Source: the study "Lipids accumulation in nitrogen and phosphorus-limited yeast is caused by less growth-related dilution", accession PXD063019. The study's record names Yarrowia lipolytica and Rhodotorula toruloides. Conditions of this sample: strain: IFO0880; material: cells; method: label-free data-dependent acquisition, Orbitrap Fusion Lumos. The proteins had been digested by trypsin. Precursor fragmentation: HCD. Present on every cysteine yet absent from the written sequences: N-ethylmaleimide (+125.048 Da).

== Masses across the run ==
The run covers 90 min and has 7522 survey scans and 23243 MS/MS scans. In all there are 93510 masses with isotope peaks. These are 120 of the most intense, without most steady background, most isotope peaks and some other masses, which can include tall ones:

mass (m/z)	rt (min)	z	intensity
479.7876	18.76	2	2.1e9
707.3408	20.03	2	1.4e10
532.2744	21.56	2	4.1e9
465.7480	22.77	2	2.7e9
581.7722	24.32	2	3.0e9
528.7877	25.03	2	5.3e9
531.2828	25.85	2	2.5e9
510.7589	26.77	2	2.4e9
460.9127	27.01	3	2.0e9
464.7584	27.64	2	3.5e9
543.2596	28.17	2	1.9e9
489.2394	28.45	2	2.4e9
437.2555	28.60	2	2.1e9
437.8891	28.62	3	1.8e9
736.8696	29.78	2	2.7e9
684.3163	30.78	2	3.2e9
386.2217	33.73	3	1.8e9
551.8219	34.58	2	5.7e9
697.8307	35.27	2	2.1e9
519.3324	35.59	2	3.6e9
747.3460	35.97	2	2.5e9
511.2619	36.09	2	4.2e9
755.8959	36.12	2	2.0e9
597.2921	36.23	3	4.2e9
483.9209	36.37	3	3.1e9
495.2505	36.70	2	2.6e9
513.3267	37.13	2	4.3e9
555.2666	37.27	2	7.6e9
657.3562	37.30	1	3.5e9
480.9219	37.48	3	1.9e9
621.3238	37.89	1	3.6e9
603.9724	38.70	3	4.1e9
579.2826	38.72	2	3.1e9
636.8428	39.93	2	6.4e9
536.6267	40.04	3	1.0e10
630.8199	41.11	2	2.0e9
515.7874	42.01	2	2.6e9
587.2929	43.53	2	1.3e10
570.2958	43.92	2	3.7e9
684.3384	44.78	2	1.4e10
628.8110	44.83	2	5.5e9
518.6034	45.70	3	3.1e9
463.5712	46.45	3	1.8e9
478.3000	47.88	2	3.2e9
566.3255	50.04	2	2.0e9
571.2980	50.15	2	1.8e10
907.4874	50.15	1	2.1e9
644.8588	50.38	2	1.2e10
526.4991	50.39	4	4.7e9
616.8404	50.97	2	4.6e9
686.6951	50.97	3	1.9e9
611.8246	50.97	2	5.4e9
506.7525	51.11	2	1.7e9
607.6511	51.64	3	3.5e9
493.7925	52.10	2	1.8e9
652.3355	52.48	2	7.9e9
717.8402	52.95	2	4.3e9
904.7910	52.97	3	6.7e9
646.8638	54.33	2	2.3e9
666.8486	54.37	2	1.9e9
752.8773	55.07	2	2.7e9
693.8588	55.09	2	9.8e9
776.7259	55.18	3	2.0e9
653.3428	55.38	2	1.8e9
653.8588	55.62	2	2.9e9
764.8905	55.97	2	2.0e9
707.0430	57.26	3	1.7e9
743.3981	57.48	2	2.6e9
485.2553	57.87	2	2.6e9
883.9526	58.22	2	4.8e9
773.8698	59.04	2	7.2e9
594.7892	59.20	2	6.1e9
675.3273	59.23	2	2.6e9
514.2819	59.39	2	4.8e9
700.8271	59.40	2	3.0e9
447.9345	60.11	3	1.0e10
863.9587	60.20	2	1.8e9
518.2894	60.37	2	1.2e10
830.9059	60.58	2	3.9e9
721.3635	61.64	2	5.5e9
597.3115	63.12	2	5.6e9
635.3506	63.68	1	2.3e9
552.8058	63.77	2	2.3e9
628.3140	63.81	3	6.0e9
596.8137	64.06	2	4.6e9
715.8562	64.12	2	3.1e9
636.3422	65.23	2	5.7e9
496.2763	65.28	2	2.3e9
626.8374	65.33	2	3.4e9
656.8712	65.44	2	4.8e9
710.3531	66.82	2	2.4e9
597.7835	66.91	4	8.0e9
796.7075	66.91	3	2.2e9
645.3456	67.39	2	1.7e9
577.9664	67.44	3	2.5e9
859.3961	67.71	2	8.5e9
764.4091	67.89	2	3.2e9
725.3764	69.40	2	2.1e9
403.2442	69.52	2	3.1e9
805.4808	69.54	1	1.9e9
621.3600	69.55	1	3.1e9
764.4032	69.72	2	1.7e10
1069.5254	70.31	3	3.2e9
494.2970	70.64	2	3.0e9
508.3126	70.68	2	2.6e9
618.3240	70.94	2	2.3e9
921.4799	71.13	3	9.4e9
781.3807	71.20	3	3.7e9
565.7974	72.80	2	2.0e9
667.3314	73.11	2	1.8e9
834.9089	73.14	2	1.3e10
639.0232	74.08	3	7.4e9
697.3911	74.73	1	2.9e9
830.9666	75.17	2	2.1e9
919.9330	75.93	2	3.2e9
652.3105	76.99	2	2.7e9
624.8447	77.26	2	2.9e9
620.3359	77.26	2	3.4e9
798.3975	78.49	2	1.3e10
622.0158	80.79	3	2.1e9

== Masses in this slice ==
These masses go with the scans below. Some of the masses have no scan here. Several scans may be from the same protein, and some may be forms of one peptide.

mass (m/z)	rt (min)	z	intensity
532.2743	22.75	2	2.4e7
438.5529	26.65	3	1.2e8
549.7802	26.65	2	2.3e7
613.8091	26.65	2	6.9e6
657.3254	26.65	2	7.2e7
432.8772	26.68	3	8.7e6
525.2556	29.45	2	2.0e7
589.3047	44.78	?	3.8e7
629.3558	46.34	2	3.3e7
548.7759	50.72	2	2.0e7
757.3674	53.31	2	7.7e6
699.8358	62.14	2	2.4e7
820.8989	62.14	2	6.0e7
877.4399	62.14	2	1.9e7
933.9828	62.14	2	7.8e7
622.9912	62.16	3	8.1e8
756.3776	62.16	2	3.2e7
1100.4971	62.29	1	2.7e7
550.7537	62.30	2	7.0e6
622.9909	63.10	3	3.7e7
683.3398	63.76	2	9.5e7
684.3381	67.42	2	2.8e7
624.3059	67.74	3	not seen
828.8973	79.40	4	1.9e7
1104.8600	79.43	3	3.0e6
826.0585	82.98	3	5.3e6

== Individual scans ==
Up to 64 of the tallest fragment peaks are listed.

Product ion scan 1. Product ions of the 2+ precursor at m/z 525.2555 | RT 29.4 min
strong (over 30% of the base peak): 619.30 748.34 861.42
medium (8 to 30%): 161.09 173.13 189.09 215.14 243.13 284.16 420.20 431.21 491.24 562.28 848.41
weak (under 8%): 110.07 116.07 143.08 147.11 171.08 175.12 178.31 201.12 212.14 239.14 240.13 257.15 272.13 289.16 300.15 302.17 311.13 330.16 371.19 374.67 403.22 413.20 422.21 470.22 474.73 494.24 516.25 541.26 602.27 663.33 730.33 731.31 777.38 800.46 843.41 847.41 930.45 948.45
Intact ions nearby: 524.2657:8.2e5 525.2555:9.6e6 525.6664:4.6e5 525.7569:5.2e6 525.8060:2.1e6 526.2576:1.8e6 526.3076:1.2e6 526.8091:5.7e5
Peak labels: y1 +R = 175.12, y2 +N = 289.16, y3 +M = 420.20, y4 +A = 491.24, y5 +A = 562.28, y6 +G = 619.30, y7 +E = 748.34, y7++ = 374.67, y8 +L = 861.42, y9 +S = 948.45, y9++ = 474.73, b2 +TS = 189.09, b3 +L = 302.17, b4 +E = 431.21, y2-NH3 = 272.13, y6-NH3 = 602.27, y7-H2O = 730.33, y7-NH3 = 731.31, y8-H2O = 843.41, y8-H2O++ = 422.21, y9-H2O = 930.45, b2-H2O = 171.08, b3-H2O = 284.16, b4-H2O = 413.20, b5-H2O = 470.22, b6-H2O = 541.26, a2 = 161.09, a4 = 403.22, precursor-H2O++ = 516.25, internal AA = 143.08, internal SL-CO = 173.13, internal SL = 201.12, internal LE-CO = 215.14, internal LE = 243.13, internal LEG = 300.15, internal SLE = 330.16, internal LEGA = 371.19
Proposed sequence: TSLEGAAMNR, 99%
Protein: UTP--glucose-1-phosphate uridylyltransferase (FGENESH: predicted gene_17.195, A0A0K3CVX1)

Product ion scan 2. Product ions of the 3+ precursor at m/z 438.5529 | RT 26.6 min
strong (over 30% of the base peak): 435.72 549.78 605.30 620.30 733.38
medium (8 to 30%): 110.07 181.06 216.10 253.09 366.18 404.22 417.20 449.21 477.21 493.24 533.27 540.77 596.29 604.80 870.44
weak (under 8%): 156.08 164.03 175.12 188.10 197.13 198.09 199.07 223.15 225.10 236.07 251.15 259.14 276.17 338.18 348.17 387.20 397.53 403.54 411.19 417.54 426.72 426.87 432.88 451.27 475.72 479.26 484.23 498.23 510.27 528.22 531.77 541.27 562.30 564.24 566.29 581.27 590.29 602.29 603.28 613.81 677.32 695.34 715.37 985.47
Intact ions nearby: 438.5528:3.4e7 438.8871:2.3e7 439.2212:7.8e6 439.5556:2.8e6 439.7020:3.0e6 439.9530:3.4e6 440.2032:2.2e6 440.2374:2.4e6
Peak labels: y1 +R = 175.12, y2 +T = 276.17, y3 +Q = 404.22, y4 +E = 533.27, y5 +S = 620.30, y6 +L = 733.38, y7 +H = 870.44, y7++ = 435.72, y8 +D = 985.47, y8++ = 493.24, y9++ +L = 549.78, y10++ +Q = 613.81, b2 +SQ = 216.10, b5 +LDH = 581.27, y2-NH3 = 259.14, y3-NH3 = 387.20, y5-H2O = 602.29, y5-NH3 = 603.28, y6-H2O = 715.37, y7-H2O++ = 426.72, y8-H2O++ = 484.23, y9-H2O++ = 540.77, y9-NH3++ = 541.27, y10-H2O++ = 604.80, y10-NH3++ = 605.30, b2-H2O = 198.09, b2-NH3 = 199.07, b5-NH3 = 564.24, b6-NH3 = 677.32, a2 = 188.10, precursor-NH3+++ = 432.88, internal HL-CO = 223.15, internal DH-CO = 225.10, internal HL = 251.15, internal DH = 253.09, internal HLS = 338.18, internal LDH = 366.18, internal LDHL = 479.26, Imm-H = 110.07
Proposed sequence: SQLDHLSEQTR, 99%
Protein: UTP--glucose-1-phosphate uridylyltransferase (FGENESH: predicted gene_17.195, A0A0K3CVX1)

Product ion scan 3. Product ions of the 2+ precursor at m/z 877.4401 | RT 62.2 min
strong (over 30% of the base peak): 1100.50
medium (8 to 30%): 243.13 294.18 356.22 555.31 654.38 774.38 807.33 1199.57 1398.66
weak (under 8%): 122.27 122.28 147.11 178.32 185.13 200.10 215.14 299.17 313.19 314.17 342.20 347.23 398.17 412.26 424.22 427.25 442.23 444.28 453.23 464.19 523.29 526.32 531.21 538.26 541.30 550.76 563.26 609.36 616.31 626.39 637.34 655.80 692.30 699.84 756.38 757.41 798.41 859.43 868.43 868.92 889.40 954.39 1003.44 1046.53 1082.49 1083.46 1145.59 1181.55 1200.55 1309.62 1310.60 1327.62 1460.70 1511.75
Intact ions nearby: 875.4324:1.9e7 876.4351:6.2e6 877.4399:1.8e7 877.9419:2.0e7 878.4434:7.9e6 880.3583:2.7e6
Peak labels: y1 +K = 147.11, y2 +F = 294.18, y4 +ED = 538.26, y6 +HV = 774.38, y7 +D = 889.40, y8 +N = 1003.44, y9 +P = 1100.50, y9++ = 550.76, y10 +V = 1199.57, y11 +Q = 1327.62, y12 +A = 1398.66, y12++ = 699.84, y13 +I = 1511.75, y13++ = 756.38, b2 +LE = 243.13, b3 +I = 356.22, b4 +A = 427.25, b5 +Q = 555.31, b6 +V = 654.38, b13 = 1460.70, y9-H2O = 1082.49, y9-NH3 = 1083.46, y10-H2O = 1181.55, y11-H2O = 1309.62, y11-NH3 = 1310.60, y11-NH3++ = 655.80, a2 = 215.14, a6 = 626.39, precursor-H2O++ = 868.43, precursor-NH3++ = 868.92, internal IA = 185.13, internal AQ = 200.10, internal AQV = 299.17, internal IAQ = 313.19, internal EIA = 314.17, internal IAQV = 412.26, internal EIAQ = 442.23, internal PNDH = 464.19, internal PNDHV = 563.26, internal PNDHVE = 692.30
Proposed sequence: LEIAQVPNDHVEDFK, 99%
Protein: UTP--glucose-1-phosphate uridylyltransferase (FGENESH: predicted gene_17.195, A0A0K3CVX1)

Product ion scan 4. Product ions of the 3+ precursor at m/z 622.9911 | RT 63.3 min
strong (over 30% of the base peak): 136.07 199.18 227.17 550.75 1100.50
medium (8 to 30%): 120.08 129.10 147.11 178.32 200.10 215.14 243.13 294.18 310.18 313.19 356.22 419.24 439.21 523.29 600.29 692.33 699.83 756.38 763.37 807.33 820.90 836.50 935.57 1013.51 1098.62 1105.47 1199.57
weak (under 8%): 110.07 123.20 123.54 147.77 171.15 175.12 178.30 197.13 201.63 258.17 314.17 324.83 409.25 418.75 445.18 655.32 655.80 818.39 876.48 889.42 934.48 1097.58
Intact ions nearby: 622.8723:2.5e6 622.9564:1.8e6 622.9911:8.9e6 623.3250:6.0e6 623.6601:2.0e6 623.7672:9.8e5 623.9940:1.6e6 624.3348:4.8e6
Relative to scan 3, this peptide measures about 113.09 Da heavier. Recurring here: scan 3's y1, y2, y7, y9, y9++, y10, y12++ and y13++. Moved by the same mass: that scan's b2 to 356.22 (b3 here).
Peak labels: y1 +K = 147.11, y2 +F = 294.18, y7 = 889.42, y9 +PN = 1100.50, y9++ = 550.75, y10 +V = 1199.57, y10++ = 600.29, y12++ +AQ = 699.83, y13++ +I = 756.38, y14++ +E = 820.90, b2 +LL = 227.17, b3 +E = 356.22, y1-H2O = 129.10, y11-H2O++ = 655.32, y11-NH3++ = 655.80, a2 = 199.18, internal VP = 197.13, internal AQ = 200.10, internal LE-CO = 215.14, internal LE = 243.13, internal IAQ = 313.19, Imm-H = 110.07, Imm-F = 120.08
Proposed sequence: LLEIAQVPNDHVEDFK, 99%
Protein: UTP--glucose-1-phosphate uridylyltransferase (FGENESH: predicted gene_17.195, A0A0K3CVX1)

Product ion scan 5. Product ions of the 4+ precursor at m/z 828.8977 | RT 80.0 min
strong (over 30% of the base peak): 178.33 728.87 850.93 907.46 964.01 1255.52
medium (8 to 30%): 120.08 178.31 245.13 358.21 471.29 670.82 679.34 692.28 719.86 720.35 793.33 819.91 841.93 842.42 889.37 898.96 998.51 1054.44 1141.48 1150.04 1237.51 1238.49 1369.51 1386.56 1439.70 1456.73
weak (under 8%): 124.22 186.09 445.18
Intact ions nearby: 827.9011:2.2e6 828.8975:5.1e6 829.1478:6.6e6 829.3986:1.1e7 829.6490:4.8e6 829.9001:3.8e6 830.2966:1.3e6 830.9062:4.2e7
Peak labels: y6 = 692.28, y7 +T = 793.33, y9 +FN = 1054.44, y10 +S = 1141.48, y11 +N = 1255.52, y12 +M = 1386.56, b12++ = 679.34, b13 +V = 1456.73, b13++ = 728.87, b15++ +PF = 850.93, b16++ +I = 907.46, b17++ +L = 964.01, y8-H2O = 889.37, y8-H2O++ = 445.18, y11-H2O = 1237.51, y11-NH3 = 1238.49, b12-NH3++ = 670.82, b13-NH3 = 1439.70, b13-H2O++ = 719.86, b13-NH3++ = 720.35, b15-H2O++ = 841.93, b15-NH3++ = 842.42, b16-NH3++ = 898.96, internal PF = 245.13, internal PFI = 358.21, Imm-F = 120.08
Proposed sequence: QIEHLNSAHNVNVPFILMNSFNTDDDTAR, 90%
Protein: UTP--glucose-1-phosphate uridylyltransferase (FGENESH: predicted gene_17.195, A0A0K3CVX1)

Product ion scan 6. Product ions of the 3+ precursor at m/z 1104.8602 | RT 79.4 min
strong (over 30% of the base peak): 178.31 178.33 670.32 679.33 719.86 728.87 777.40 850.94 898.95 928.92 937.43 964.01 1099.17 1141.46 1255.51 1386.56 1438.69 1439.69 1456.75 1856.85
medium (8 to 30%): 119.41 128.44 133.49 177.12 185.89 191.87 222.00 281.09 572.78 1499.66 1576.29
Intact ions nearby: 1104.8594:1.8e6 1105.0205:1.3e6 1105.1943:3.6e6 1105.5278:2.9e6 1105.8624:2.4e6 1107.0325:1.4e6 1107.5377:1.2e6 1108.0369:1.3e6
The same neutral mass as scan 5, in a different charge state. The peaks in common include scan 5's b12++, b13, b13++, b15++, b17++, y10, y11 and y12.
Peak labels: y10 = 1141.46, y11 +N = 1255.51, y12 +M = 1386.56, y13 +L = 1499.66, y16 +PFI = 1856.85, y16++ = 928.92, b10++ = 572.78, b12++ +VN = 679.33, b13 +V = 1456.75, b13++ = 728.87, b14++ +P = 777.40, b15++ +F = 850.94, b17++ +IL = 964.01, b12-H2O++ = 670.32, b13-H2O = 1438.69, b13-NH3 = 1439.69, b13-H2O++ = 719.86, b16-NH3++ = 898.95, precursor-NH3+++ = 1099.17
Proposed sequence: QIEHLNSAHNVNVPFILMNSFNTDDDTAR, 90%
Protein: UTP--glucose-1-phosphate uridylyltransferase (FGENESH: predicted gene_17.195, A0A0K3CVX1)

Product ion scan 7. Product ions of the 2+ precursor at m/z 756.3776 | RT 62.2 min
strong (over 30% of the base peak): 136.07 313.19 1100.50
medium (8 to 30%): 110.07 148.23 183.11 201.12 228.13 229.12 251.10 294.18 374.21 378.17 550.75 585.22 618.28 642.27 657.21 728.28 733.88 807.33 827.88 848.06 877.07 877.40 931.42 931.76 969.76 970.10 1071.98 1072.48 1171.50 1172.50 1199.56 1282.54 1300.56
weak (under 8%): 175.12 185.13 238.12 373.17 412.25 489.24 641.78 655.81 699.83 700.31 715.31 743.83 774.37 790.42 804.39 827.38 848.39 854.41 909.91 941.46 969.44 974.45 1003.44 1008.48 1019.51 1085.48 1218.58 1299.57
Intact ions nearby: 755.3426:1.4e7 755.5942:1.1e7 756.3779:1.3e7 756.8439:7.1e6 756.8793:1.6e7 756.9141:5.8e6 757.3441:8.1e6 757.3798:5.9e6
Relative to scan 3, this peptide measures about 242.12 Da lighter. The two peak together, so the shorter may have broken off the longer in the ion source. Shared peaks include scan 3's y2, y6, y8, y9, y9++, y10 and y12++. Shifted by that mass: that scan's b4 to 185.13 (b2 here), b5 to 313.19 (b3 here), b6 to 412.25 (b4 here), b13 to 1218.58 (b11 here).
Peak labels: y2 +FK = 294.18, y6 = 774.37, y8 +ND = 1003.44, y9 +P = 1100.50, y9++ = 550.75, y10 +V = 1199.56, y12++ +AQ = 699.83, b2 +IA = 185.13, b3 +Q = 313.19, b4 +V = 412.25, b11 = 1218.58, y11-NH3++ = 655.81, Imm-H = 110.07
Proposed sequence: IAQVPNDHVEDFK, 99%
Protein: UTP--glucose-1-phosphate uridylyltransferase (FGENESH: predicted gene_17.195, A0A0K3CVX1)

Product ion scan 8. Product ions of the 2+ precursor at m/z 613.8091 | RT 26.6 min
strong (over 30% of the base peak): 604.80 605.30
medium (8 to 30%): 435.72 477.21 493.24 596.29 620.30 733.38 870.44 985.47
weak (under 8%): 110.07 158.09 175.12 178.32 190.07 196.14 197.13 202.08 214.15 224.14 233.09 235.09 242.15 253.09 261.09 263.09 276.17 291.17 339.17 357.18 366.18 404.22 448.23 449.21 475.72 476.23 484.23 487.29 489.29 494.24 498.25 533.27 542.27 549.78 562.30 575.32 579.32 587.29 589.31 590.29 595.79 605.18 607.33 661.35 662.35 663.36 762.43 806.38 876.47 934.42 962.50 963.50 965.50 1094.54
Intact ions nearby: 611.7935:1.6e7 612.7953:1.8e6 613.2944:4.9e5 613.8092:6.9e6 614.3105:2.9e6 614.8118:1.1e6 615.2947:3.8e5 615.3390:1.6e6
Relative to scan 2, the neutral mass is about 87.03 Da lighter. The two peak together, so the shorter may have broken off the longer in the ion source. Shared peaks include that scan's y4, y5, y6, y7, y7++, y8, y8++ and y9++. Moved by the same mass: that scan's b5 to 494.24 (b4 here).
Peak labels: y1 +R = 175.12, y2 +T = 276.17, y3 +Q = 404.22, y4 +E = 533.27, y5 +S = 620.30, y6 +L = 733.38, y7 +H = 870.44, y7++ = 435.72, y8 +D = 985.47, y8++ = 493.24, y9++ +L = 549.78, b2 +QL = 242.15, b3 +D = 357.18, b4 +H = 494.24, b5 +L = 607.33, b8++ +SEQ = 476.23, y1-NH3 = 158.09, y8-H2O++ = 484.23, b2-H2O = 224.14, b3-H2O = 339.17, b4-NH3 = 477.21, b5-H2O = 589.31, b5-NH3 = 590.29, b7-NH3 = 806.38, b8-NH3 = 934.42, a2 = 214.15, a5 = 579.32, precursor-H2O++ = 604.80, precursor-NH3++ = 605.30, internal DH = 253.09, internal LDH = 366.18, Imm-H = 110.07
Proposed sequence: QLDHLSEQTR, 99%
Protein: UTP--glucose-1-phosphate uridylyltransferase (FGENESH: predicted gene_17.195, A0A0K3CVX1)

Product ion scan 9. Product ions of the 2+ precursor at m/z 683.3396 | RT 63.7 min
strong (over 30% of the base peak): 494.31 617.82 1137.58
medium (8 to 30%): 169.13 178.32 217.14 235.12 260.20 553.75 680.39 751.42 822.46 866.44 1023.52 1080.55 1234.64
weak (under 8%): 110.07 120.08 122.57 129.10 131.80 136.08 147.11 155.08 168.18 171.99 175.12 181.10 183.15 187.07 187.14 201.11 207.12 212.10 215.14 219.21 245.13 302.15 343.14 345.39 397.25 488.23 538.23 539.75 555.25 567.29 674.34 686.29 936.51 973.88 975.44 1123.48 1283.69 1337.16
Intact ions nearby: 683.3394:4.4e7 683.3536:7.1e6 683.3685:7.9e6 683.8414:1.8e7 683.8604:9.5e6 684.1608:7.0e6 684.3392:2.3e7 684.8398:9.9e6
Peak labels: none made
Proposed sequence: unknown

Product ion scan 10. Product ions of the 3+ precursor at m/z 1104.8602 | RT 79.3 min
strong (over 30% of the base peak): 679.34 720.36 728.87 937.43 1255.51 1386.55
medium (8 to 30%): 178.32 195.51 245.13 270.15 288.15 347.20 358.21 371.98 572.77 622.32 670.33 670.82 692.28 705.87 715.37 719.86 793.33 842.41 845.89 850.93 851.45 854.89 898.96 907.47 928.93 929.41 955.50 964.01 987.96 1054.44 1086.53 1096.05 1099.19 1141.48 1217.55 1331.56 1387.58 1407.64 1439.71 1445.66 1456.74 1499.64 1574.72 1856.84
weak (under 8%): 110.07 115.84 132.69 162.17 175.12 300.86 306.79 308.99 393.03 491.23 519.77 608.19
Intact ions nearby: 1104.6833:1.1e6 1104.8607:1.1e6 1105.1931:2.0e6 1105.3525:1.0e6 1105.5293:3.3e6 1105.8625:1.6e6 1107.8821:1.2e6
The same precursor as scan 6 and at about the same time. Recurring here: scan 6's b15++, b17++, y10, y11, y12, y13, y16 and y16++.
Peak labels: y1 +R = 175.12, y3 +TA = 347.20, y6 +DDD = 692.28, y7 +T = 793.33, y9 +FN = 1054.44, y10 +S = 1141.48, y11 +N = 1255.51, y12 +M = 1386.55, y13 +L = 1499.64, y16 +PFI = 1856.84, y16++ = 928.93, b10++ = 572.77, b11++ +V = 622.32, b12++ +N = 679.34, b13 +V = 1456.74, b13++ = 728.87, b15++ +PF = 850.93, b16++ +I = 907.47, b17++ +L = 964.01, b4-NH3 = 491.23, b12-H2O++ = 670.33, b12-NH3++ = 670.82, b13-NH3 = 1439.71, b13-H2O++ = 719.86, b13-NH3++ = 720.36, b15-NH3++ = 842.41, b16-NH3++ = 898.96, b17-NH3++ = 955.50, precursor-NH3+++ = 1099.19, internal PF = 245.13, internal PFI = 358.21, Imm-H = 110.07
Proposed sequence: QIEHLNSAHNVNVPFILMNSFNTDDDTAR, 99%
Protein: UTP--glucose-1-phosphate uridylyltransferase (FGENESH: predicted gene_17.195, A0A0K3CVX1)

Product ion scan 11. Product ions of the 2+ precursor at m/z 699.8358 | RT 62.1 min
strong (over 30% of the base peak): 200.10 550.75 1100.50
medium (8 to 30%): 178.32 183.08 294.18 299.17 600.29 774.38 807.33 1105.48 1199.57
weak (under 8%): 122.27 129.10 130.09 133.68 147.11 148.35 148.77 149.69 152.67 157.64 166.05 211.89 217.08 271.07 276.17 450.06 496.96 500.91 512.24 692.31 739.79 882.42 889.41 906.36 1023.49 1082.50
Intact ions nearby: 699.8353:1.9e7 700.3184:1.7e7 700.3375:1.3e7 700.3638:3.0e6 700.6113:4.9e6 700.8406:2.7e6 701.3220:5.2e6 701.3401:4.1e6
Relative to scan 7, the neutral mass is about 113.08 Da lighter. The two peak together, so the shorter may have broken off the longer in the ion source. The peaks in common include that scan's y2, y6, y9, y9++ and y10. Shifted by that mass: scan 7's b3 to 200.10 (b2 here), b4 to 299.17 (b3 here), b11 to 1105.48 (b10 here).
Peak labels: y1 +K = 147.11, y2 +F = 294.18, y6 = 774.38, y7 +D = 889.41, y9 +PN = 1100.50, y9++ = 550.75, y10 +V = 1199.57, y10++ = 600.29, b2 +AQ = 200.10, b3 +V = 299.17, b10 = 1105.48, y1-H2O = 129.10, y1-NH3 = 130.09, y9-H2O = 1082.50, b2-NH3 = 183.08
Proposed sequence: AQVPNDHVEDFK, 99%
Protein: UTP--glucose-1-phosphate uridylyltransferase (FGENESH: predicted gene_17.195, A0A0K3CVX1)

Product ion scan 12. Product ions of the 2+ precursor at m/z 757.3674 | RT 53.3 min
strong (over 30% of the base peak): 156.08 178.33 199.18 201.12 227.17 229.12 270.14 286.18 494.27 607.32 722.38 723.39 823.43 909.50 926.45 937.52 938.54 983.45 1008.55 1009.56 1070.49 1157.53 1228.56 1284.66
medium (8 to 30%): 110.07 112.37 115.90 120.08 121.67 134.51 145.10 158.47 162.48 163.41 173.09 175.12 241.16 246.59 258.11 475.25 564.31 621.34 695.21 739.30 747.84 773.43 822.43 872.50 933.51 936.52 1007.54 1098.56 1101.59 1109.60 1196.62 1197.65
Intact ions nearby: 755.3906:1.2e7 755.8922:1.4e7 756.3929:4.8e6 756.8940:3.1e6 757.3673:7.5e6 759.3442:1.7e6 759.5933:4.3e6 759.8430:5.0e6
Peak labels: y1 +R = 175.12, y5 = 607.32, y8 +GFD = 926.45, y9 +G = 983.45, y10 +S = 1070.49, y11 +S = 1157.53, y12 +A = 1228.56, b2 +TA = 173.09, b3 +L = 286.18, a2 = 145.10, Imm-F = 120.08
Proposed sequence: TALASSGGFDSPTFR, 99%
Protein: UTP--glucose-1-phosphate uridylyltransferase (FGENESH: predicted gene_17.195, A0A0K3CVX1)

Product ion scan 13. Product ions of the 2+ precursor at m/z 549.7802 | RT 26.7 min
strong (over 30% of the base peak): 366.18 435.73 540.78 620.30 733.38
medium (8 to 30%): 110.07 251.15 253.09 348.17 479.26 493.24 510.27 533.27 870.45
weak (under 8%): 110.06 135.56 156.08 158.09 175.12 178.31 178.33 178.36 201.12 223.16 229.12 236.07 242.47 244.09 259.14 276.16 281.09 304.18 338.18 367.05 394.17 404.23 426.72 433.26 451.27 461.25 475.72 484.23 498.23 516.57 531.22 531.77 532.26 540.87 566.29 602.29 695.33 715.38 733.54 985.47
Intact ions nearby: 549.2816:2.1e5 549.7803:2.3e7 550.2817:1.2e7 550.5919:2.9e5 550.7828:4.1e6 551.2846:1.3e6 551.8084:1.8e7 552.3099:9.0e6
Against scan 8, this peptide measures about 128.06 Da lighter. The two peak together, so the shorter may have broken off the longer in the ion source. Shared peaks include that scan's y3, y4, y5, y6, y7, y7++, y8 and y8++. Moved by the same mass: scan 8's b3 to 229.12 (b2 here), b4 to 366.18 (b3 here), b5 to 479.26 (b4 here).
Peak labels: y1 +R = 175.12, y2 +T = 276.16, y3 +Q = 404.23, y4 +E = 533.27, y5 +S = 620.30, y6 +L = 733.38, y7 +H = 870.45, y7++ = 435.73, y8 +D = 985.47, y8++ = 493.24, b2 +LD = 229.12, b3 +H = 366.18, b4 +L = 479.26, b5 +S = 566.29, y1-NH3 = 158.09, y2-NH3 = 259.14, y5-H2O = 602.29, y6-H2O = 715.38, y7-H2O++ = 426.72, y8-H2O++ = 484.23, b4-H2O = 461.25, a2 = 201.12, a3 = 338.18, a4 = 451.27, precursor-H2O++ = 540.78, internal HL-CO = 223.16, internal HL = 251.15, internal DH = 253.09, Imm-H = 110.07
Proposed sequence: LDHLSEQTR, 99%
Protein: UTP--glucose-1-phosphate uridylyltransferase (FGENESH: predicted gene_17.195, A0A0K3CVX1)

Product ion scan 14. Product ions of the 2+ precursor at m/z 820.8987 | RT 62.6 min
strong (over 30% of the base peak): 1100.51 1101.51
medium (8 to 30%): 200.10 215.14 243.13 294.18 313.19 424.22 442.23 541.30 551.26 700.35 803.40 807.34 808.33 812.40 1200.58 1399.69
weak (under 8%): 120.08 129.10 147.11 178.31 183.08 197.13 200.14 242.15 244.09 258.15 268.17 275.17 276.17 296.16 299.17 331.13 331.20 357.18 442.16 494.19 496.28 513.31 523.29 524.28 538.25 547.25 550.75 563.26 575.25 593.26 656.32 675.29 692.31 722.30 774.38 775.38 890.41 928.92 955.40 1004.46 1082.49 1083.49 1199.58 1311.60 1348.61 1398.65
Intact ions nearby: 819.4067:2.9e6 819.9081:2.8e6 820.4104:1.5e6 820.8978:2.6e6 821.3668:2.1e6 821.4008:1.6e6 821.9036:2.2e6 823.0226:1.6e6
Relative to scan 3, this peptide measures about 113.08 Da lighter. The two peak together, so the shorter may have broken off the longer in the ion source. The peaks in common include scan 3's y1, y2, y4, y6, y9 and y10. Shifted by that mass: scan 3's b3 to 243.13 (b2 here), b5 to 442.23 (b4 here), b6 to 541.30 (b5 here).
Peak labels: y1 +K = 147.11, y2 +F = 294.18, y4 +ED = 538.25, y6 +HV = 774.38, y9 +PND = 1100.51, y10 +V = 1199.58, b2 +EI = 243.13, b4 +AQ = 442.23, b5 +V = 541.30, y1-H2O = 129.10, y2-H2O = 276.17, y9-H2O = 1082.49, b3-H2O = 296.16, b4-H2O = 424.22, b5-H2O = 523.29, a2 = 215.14, a5 = 513.31, internal AQV = 299.17, internal IAQ = 313.19, internal PNDHV = 563.26, internal PNDHVE = 692.31, Imm-F = 120.08, y9-H2O isotope = 1083.49
Proposed sequence: EIAQVPNDHVEDFK, 99%
Protein: UTP--glucose-1-phosphate uridylyltransferase (FGENESH: predicted gene_17.195, A0A0K3CVX1)

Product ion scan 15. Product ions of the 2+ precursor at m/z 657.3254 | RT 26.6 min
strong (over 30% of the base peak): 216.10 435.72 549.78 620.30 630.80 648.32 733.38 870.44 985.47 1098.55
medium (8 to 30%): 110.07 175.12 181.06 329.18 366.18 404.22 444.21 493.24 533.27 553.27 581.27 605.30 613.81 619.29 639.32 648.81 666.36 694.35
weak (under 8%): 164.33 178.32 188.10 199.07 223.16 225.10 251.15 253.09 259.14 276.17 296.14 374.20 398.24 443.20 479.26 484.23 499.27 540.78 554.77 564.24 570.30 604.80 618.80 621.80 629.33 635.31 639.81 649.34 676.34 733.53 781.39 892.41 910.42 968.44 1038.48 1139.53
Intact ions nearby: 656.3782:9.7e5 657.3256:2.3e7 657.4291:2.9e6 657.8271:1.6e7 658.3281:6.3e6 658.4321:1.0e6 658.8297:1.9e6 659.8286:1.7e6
The same neutral mass as scan 2, in a different charge state and at about the same time. Shared peaks include that scan's y5, y6, y7, y7++, y8, y8++, y9++ and y10++.
Peak labels: y1 +R = 175.12, y2 +T = 276.17, y3 +Q = 404.22, y4 +E = 533.27, y5 +S = 620.30, y6 +L = 733.38, y7 +H = 870.44, y7++ = 435.72, y8 +D = 985.47, y8++ = 493.24, y9 +L = 1098.55, y9++ = 549.78, y10++ +Q = 613.81, b2 +SQ = 216.10, b3 +L = 329.18, b4 +D = 444.21, b5 +H = 581.27, b6 +L = 694.35, b7 +S = 781.39, b8 +E = 910.42, b9 +Q = 1038.48, b10 +T = 1139.53, y2-NH3 = 259.14, y8-NH3 = 968.44, y8-H2O++ = 484.23, y9-H2O++ = 540.78, y10-H2O++ = 604.80, y10-NH3++ = 605.30, b2-NH3 = 199.07, b5-NH3 = 564.24, b6-H2O = 676.34, b8-H2O = 892.41, a2 = 188.10, a5 = 553.27, a6 = 666.36, precursor-H2O++ = 648.32, precursor-NH3++ = 648.81, internal HL-CO = 223.16, internal DH-CO = 225.10, internal HL = 251.15, internal DH = 253.09, internal LDH = 366.18, internal LDHL = 479.26, Imm-H = 110.07
Proposed sequence: SQLDHLSEQTR, 99%
Protein: UTP--glucose-1-phosphate uridylyltransferase (FGENESH: predicted gene_17.195, A0A0K3CVX1)

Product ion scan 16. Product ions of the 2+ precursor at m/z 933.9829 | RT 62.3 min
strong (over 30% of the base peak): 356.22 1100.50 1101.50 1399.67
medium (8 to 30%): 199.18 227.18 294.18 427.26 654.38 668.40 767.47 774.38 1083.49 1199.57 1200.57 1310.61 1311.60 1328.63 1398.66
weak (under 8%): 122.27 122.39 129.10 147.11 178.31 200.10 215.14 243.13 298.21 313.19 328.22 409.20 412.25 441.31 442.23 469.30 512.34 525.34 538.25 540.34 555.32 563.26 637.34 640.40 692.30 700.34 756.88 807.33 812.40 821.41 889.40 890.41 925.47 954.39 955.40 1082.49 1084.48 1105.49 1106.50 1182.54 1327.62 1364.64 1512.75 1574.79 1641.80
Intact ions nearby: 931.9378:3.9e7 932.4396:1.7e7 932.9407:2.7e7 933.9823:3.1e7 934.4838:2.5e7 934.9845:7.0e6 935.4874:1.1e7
The same neutral mass as scan 4, at another charge. The peaks in common include scan 4's b2, b3, y1, y2, y7, y9 and y10.
Peak labels: y1 +K = 147.11, y2 +F = 294.18, y3 +D = 409.20, y4 +E = 538.25, y6 +HV = 774.38, y7 +D = 889.40, y9 +PN = 1100.50, y10 +V = 1199.57, y11 +Q = 1327.62, y12 +A = 1398.66, b2 +LL = 227.18, b3 +E = 356.22, b4 +I = 469.30, b5 +A = 540.34, b6 +Q = 668.40, b7 +V = 767.47, y1-H2O = 129.10, y9-H2O = 1082.49, y10-NH3 = 1182.54, y11-NH3 = 1310.61, a2 = 199.18, a3 = 328.22, a4 = 441.31, a5 = 512.34, a6 = 640.40, precursor-NH3++ = 925.47, internal AQ = 200.10, internal LE-CO = 215.14, internal LE = 243.13, internal IAQ = 313.19, internal IAQV = 412.25, internal LEIA = 427.26, internal EIAQ = 442.23, internal PNDHV = 563.26, internal PNDHVE = 692.30, y7 isotope = 890.41, y9 isotope = 1101.50, y11-NH3 isotope = 1311.60
Proposed sequence: LLEIAQVPNDHVEDFK, 99%
Protein: UTP--glucose-1-phosphate uridylyltransferase (FGENESH: predicted gene_17.195, A0A0K3CVX1)

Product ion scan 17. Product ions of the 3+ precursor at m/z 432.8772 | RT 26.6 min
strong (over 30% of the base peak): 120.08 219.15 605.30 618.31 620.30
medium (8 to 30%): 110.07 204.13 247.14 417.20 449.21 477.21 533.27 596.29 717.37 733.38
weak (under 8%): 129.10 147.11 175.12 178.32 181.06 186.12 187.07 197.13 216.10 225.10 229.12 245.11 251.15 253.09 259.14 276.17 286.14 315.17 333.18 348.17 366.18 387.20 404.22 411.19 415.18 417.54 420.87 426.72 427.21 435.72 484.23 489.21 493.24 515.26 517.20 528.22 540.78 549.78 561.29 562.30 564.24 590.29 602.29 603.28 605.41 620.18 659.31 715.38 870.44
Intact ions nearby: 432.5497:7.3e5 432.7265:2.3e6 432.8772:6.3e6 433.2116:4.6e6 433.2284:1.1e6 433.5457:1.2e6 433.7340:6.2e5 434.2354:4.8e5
Against scan 15, the neutral mass is about 17.03 Da lighter. Recurring here: scan 15's y3, y4, y5, y6, y7, y7++, y8++ and y9++. Moved by the same mass, divided by the ion's charge: that scan's b5 to 564.24, y10++ to 605.30.
Peak labels: y1 +R = 175.12, y2 +T = 276.17, y3 +Q = 404.22, y4 +E = 533.27, y5 +S = 620.30, y6 +L = 733.38, y7 +H = 870.44, y7++ = 435.72, y8++ +D = 493.24, y9++ +L = 549.78, y10++ +Q[-17.0265] = 605.30, b5 = 564.24, y2-NH3 = 259.14, y3-NH3 = 387.20, y4-H2O = 515.26, y5-H2O = 602.29, y5-NH3 = 603.28, y6-H2O = 715.38, y7-H2O++ = 426.72, y8-H2O++ = 484.23, y9-H2O++ = 540.78, y10-H2O++ = 596.29, b2-H2O = 181.06, b6-H2O = 659.31, internal LDH = 366.18, internal Q[-17.0265]LDH = 477.21, Imm-H = 110.07
Proposed sequence: SQ[-17.0265]LDHLSEQTR, 75%; or anything else, 25%
Protein: UTP--glucose-1-phosphate uridylyltransferase (FGENESH: predicted gene_17.195, A0A0K3CVX1), if the peptide is right

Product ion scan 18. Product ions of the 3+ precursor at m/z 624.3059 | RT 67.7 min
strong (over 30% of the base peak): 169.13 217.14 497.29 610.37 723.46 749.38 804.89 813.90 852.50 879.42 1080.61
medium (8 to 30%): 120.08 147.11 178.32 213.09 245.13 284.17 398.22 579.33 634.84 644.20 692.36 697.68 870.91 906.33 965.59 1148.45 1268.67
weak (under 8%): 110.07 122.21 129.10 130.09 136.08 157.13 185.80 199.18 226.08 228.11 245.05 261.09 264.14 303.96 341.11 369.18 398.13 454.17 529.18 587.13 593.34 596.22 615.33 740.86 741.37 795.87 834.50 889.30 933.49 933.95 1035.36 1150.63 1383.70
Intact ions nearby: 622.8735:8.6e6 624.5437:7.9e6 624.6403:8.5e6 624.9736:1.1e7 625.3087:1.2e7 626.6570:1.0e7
Peak labels: y1 +K = 147.11, y2 +H = 284.17, y3 +N = 398.22, y4 +V = 497.29, y5 +I = 610.37, y6 +I = 723.46, y7 +E = 852.50, y8 +L = 965.59, y9 +D = 1080.61, y11 +GM = 1268.67, y11++ = 634.84, y12 +D = 1383.70, y12++ = 692.36, y13++ +N = 749.38, y14++ +E = 813.90, y15++ +M = 879.42, b2 +IM = 245.13, b8 = 906.33, b10 +LE = 1148.45, y1-H2O = 129.10, y1-NH3 = 130.09, y5-NH3 = 593.34, y13-NH3++ = 740.86, y14-H2O++ = 804.89, y15-NH3++ = 870.91, b8-NH3 = 889.30, a2 = 217.14, internal ME = 261.09, Imm-H = 110.07, y13-NH3++ isotope = 741.37
Proposed sequence: IMENDGMDLEIIVNHK, 99%
Protein: UTP--glucose-1-phosphate uridylyltransferase (FGENESH: predicted gene_17.195, A0A0K3CVX1)

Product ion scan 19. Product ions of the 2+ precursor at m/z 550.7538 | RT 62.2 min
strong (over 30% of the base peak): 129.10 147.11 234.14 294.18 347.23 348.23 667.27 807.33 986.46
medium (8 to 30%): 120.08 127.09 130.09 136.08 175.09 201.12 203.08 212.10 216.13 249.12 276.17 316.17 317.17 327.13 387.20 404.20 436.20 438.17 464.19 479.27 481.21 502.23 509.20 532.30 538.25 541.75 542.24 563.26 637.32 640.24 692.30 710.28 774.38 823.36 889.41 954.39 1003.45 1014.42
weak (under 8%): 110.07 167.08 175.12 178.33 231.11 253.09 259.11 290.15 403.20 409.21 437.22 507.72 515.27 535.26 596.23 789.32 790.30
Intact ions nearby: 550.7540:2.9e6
Compared with scan 11, the neutral mass is about 298.16 Da lighter. Recurring here: scan 11's y1, y2, y6 and y7. Moved by the same mass: scan 11's b10 to 807.33 (b7 here).
Peak labels: y1 +K = 147.11, y2 +F = 294.18, y3 +D = 409.21, y4 +E = 538.25, y5 +V = 637.32, y6 +H = 774.38, y7 +D = 889.41, y8 +N = 1003.45, y8++ = 502.23, b2 +PN = 212.10, b3 +D = 327.13, b4 +H = 464.19, b5 +V = 563.26, b6 +E = 692.30, b7 +D = 807.33, b8 +F = 954.39, y1-H2O = 129.10, y1-NH3 = 130.09, y2-H2O = 276.17, b7-H2O = 789.32, b7-NH3 = 790.30, a4 = 436.20, a5 = 535.26, precursor-H2O++ = 541.75, precursor-NH3++ = 542.24, internal DH = 253.09, internal DHVE = 481.21, Imm-H = 110.07, Imm-F = 120.08
Proposed sequence: PNDHVEDFK, 99%
Protein: UTP--glucose-1-phosphate uridylyltransferase (FGENESH: predicted gene_17.195, A0A0K3CVX1)

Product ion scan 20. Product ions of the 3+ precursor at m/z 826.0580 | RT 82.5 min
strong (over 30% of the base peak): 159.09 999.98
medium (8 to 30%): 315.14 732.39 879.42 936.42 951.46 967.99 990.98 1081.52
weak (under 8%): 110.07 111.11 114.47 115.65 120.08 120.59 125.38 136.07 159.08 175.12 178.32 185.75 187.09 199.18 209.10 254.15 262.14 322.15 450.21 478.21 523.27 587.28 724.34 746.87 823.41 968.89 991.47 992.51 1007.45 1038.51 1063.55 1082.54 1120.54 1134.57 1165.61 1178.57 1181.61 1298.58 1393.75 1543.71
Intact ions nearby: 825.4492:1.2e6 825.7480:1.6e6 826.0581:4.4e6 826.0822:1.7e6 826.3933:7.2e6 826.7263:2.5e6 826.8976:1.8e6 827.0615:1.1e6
Peak labels: y2 +DK = 262.14, y7 = 732.39, y8 +M[+15.9949] = 879.42, y9 +I = 992.51, y10 +A = 1063.55, y11 +D = 1178.57, y18++ = 951.46, y19++ +P = 999.98, y20++ +Y = 1081.52, b3 +GAW = 315.14, b4 +Y = 478.21, b12 = 1298.58, y10-H2O++ = 523.27, y19-CH4SO++ = 967.99, y19-H2O++ = 990.98, y19-NH3++ = 991.47, a4 = 450.21, Imm-H = 110.07, Imm-F = 120.08, Imm-Y = 136.07, Imm-W = 159.09
Proposed sequence: GAWYPPGHGDLFDAIM[+15.9949]NSGLVDK, 90%
Protein: UTP--glucose-1-phosphate uridylyltransferase (FGENESH: predicted gene_17.195, A0A0K3CVX1)

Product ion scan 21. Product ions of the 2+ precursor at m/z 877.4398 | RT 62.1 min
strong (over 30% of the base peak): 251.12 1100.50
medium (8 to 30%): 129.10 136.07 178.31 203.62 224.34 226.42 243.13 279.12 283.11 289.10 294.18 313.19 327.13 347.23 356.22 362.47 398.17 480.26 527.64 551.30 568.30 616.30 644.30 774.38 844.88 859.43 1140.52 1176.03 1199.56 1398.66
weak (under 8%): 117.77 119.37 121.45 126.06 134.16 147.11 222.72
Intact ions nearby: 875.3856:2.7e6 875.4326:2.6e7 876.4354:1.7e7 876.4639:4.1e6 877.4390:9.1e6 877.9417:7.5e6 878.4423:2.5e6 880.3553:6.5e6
Same precursor as scan 3 and at about the same time. The peaks in common include scan 3's b2, b3, y1, y2, y6, y9, y10 and y12.
Peak labels: y1 +K = 147.11, y2 +F = 294.18, y6 = 774.38, y9 +PND = 1100.50, y10 +V = 1199.56, y12 +AQ = 1398.66, b2 +LE = 243.13, b3 +I = 356.22, y1-H2O = 129.10, internal IAQ = 313.19, internal PND = 327.13
Proposed sequence: LEIAQVPNDHVEDFK, 99%
Protein: UTP--glucose-1-phosphate uridylyltransferase (FGENESH: predicted gene_17.195, A0A0K3CVX1)

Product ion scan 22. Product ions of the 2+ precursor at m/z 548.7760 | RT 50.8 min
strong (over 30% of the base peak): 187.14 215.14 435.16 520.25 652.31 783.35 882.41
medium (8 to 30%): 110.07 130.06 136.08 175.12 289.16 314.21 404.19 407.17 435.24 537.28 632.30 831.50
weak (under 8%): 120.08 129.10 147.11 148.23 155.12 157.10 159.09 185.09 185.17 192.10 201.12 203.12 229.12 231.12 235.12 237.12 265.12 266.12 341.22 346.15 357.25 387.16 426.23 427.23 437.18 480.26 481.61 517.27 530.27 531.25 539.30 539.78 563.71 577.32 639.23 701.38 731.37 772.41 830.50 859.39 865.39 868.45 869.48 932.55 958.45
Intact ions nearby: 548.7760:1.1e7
Peak labels: y1 +R = 175.12, y4 +SFA = 480.26, y5 +G = 537.28, y6 +D = 652.31, y7 +M = 783.35, y8 +V = 882.41, b2 +TL = 215.14, b3 +V = 314.21, y5-NH3 = 520.25, y8-NH3 = 865.39, a2 = 187.14, precursor-H2O++ = 539.78, internal VM-CO = 203.12, internal VM = 231.12, internal VMD = 346.15, Imm-F = 120.08
Proposed sequence: TLVMDGSFAR, 99%
Protein: mannan endo-1,4-beta-mannosidase (FGENESH: predicted gene_7.227, A0A0K3CLA4)

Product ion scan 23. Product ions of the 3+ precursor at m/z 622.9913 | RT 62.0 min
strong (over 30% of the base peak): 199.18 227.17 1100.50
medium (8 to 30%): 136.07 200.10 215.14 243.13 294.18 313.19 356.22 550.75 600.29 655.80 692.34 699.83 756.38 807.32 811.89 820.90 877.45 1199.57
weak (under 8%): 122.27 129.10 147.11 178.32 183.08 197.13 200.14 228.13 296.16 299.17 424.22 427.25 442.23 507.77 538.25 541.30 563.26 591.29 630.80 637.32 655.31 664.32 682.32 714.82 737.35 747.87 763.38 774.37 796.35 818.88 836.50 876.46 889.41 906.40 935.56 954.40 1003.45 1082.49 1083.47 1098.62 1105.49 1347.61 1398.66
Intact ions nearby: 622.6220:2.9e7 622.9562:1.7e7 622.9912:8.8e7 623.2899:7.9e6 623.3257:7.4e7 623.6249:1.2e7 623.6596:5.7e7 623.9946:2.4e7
The same precursor as scan 4. Recurring here: that scan's y7, y9, y9++, y10, y10++, y12++, y13++ and y14++.
Peak labels: y1 +K = 147.11, y2 +F = 294.18, y4 +ED = 538.25, y5 +V = 637.32, y6 +H = 774.37, y7 +D = 889.41, y8 +N = 1003.45, y9 +P = 1100.50, y9++ = 550.75, y10 +V = 1199.57, y10++ = 600.29, y11++ +Q = 664.32, y12 +A = 1398.66, y12++ = 699.83, y13++ +I = 756.38, y14++ +E = 820.90, y15++ +L = 877.45, b2 +LL = 227.17, b3 +E = 356.22, y1-H2O = 129.10, y9-H2O = 1082.49, y9-NH3 = 1083.47, y11-H2O++ = 655.31, y11-NH3++ = 655.80, y13-NH3++ = 747.87, y14-H2O++ = 811.89, a2 = 199.18, internal VP = 197.13, internal AQ = 200.10, internal QV-CO = 200.14, internal LE-CO = 215.14, internal QV = 228.13, internal LE = 243.13, internal AQV = 299.17, internal IAQ = 313.19, internal LEIA = 427.25, internal EIAQ = 442.23, internal PNDHV = 563.26
Proposed sequence: LLEIAQVPNDHVEDFK, 99%
Protein: UTP--glucose-1-phosphate uridylyltransferase (FGENESH: predicted gene_17.195, A0A0K3CVX1)

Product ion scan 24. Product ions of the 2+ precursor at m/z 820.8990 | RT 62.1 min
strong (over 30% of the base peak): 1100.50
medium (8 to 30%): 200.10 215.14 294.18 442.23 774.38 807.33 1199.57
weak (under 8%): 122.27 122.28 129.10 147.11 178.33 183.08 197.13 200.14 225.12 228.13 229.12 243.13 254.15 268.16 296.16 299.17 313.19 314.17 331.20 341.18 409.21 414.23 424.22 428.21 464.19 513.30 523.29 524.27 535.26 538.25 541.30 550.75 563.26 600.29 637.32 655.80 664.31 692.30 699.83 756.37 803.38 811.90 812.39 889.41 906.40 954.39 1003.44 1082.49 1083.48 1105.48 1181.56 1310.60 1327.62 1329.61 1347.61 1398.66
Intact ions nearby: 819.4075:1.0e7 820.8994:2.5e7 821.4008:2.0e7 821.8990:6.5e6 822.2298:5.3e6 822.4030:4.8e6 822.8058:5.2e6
The same precursor as scan 14. The peaks in common include that scan's b4, b5, y1, y2, y4, y6, y9 and y10.
Peak labels: y1 +K = 147.11, y2 +F = 294.18, y3 +D = 409.21, y4 +E = 538.25, y5 +V = 637.32, y6 +H = 774.38, y7 +D = 889.41, y8 +N = 1003.44, y9 +P = 1100.50, y9++ = 550.75, y10 +V = 1199.57, y10++ = 600.29, y11 +Q = 1327.62, y11++ = 664.31, y12 +A = 1398.66, y12++ = 699.83, y13++ +I = 756.37, b2 +EI = 243.13, b3 +A = 314.17, b4 +Q = 442.23, b5 +V = 541.30, b12 = 1347.61, y1-H2O = 129.10, y9-H2O = 1082.49, y9-NH3 = 1083.48, y10-H2O = 1181.56, y11-NH3 = 1310.60, y11-NH3++ = 655.80, b2-H2O = 225.12, b3-H2O = 296.16, b4-H2O = 424.22, b5-H2O = 523.29, b5-NH3 = 524.27, b12-H2O = 1329.61, a2 = 215.14, a4 = 414.23, a5 = 513.30, precursor-H2O++ = 811.90, precursor-NH3++ = 812.39, internal VP = 197.13, internal AQ = 200.10, internal QV-CO = 200.14, internal QV = 228.13, internal VE = 229.12, internal AQV = 299.17, internal IAQ = 313.19, internal PNDH = 464.19, internal PNDHV = 563.26, internal PNDHVE = 692.30
Proposed sequence: EIAQVPNDHVEDFK, 99%
Protein: UTP--glucose-1-phosphate uridylyltransferase (FGENESH: predicted gene_17.195, A0A0K3CVX1)

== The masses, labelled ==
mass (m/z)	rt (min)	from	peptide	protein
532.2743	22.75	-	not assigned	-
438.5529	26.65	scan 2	SQLDHLSEQTR	UTP--glucose-1-phosphate uridylyltransferase (A0A0K3CVX1)
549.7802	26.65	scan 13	LDHLSEQTR	UTP--glucose-1-phosphate uridylyltransferase (A0A0K3CVX1)
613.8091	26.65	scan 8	QLDHLSEQTR	UTP--glucose-1-phosphate uridylyltransferase (A0A0K3CVX1)
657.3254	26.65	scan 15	SQLDHLSEQTR	UTP--glucose-1-phosphate uridylyltransferase (A0A0K3CVX1)
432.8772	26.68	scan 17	SQ[-17.0265]LDHLSEQTR (uncertain)	UTP--glucose-1-phosphate uridylyltransferase (A0A0K3CVX1), if the peptide is right
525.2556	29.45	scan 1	TSLEGAAMNR	UTP--glucose-1-phosphate uridylyltransferase (A0A0K3CVX1)
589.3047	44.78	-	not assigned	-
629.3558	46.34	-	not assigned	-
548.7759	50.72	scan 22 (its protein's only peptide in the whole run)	TLVMDGSFAR	mannan endo-1,4-beta-mannosidase (A0A0K3CLA4) (rests on one peptide)
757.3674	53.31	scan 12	TALASSGGFDSPTFR	UTP--glucose-1-phosphate uridylyltransferase (A0A0K3CVX1)
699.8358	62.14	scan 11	AQVPNDHVEDFK	UTP--glucose-1-phosphate uridylyltransferase (A0A0K3CVX1)
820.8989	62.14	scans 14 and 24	EIAQVPNDHVEDFK	UTP--glucose-1-phosphate uridylyltransferase (A0A0K3CVX1)
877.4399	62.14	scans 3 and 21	LEIAQVPNDHVEDFK	UTP--glucose-1-phosphate uridylyltransferase (A0A0K3CVX1)
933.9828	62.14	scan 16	LLEIAQVPNDHVEDFK	UTP--glucose-1-phosphate uridylyltransferase (A0A0K3CVX1)
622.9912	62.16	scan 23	LLEIAQVPNDHVEDFK	UTP--glucose-1-phosphate uridylyltransferase (A0A0K3CVX1)
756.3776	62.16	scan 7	IAQVPNDHVEDFK	UTP--glucose-1-phosphate uridylyltransferase (A0A0K3CVX1)
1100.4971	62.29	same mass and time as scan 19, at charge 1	PNDHVEDFK	UTP--glucose-1-phosphate uridylyltransferase (A0A0K3CVX1)
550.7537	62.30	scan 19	PNDHVEDFK	UTP--glucose-1-phosphate uridylyltransferase (A0A0K3CVX1)
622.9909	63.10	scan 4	LLEIAQVPNDHVEDFK	UTP--glucose-1-phosphate uridylyltransferase (A0A0K3CVX1)
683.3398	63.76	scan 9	not assigned	-
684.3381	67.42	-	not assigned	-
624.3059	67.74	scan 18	IMENDGMDLEIIVNHK	UTP--glucose-1-phosphate uridylyltransferase (A0A0K3CVX1)
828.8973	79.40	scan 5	QIEHLNSAHNVNVPFILMNSFNTDDDTAR	UTP--glucose-1-phosphate uridylyltransferase (A0A0K3CVX1)
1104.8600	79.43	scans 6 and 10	QIEHLNSAHNVNVPFILMNSFNTDDDTAR	UTP--glucose-1-phosphate uridylyltransferase (A0A0K3CVX1)
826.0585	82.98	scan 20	GAWYPPGHGDLFDAIM[+15.9949]NSGLVDK	UTP--glucose-1-phosphate uridylyltransferase (A0A0K3CVX1)

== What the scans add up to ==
- Scans 1, 2, 3, 4, 5, 6, 7, 8, 10, 11, 12, 13, 14, 15, 16, 18, 19, 20, 21, 23 and 24: 14 peptides of UTP--glucose-1-phosphate uridylyltransferase (FGENESH: predicted gene_17.195, A0A0K3CVX1). These scans cover residues 140-168, 208-230, 292-307, 330-345, 630-640, 809-818 and 858-872 of its 1046 residues. Scan 17 may belong here too.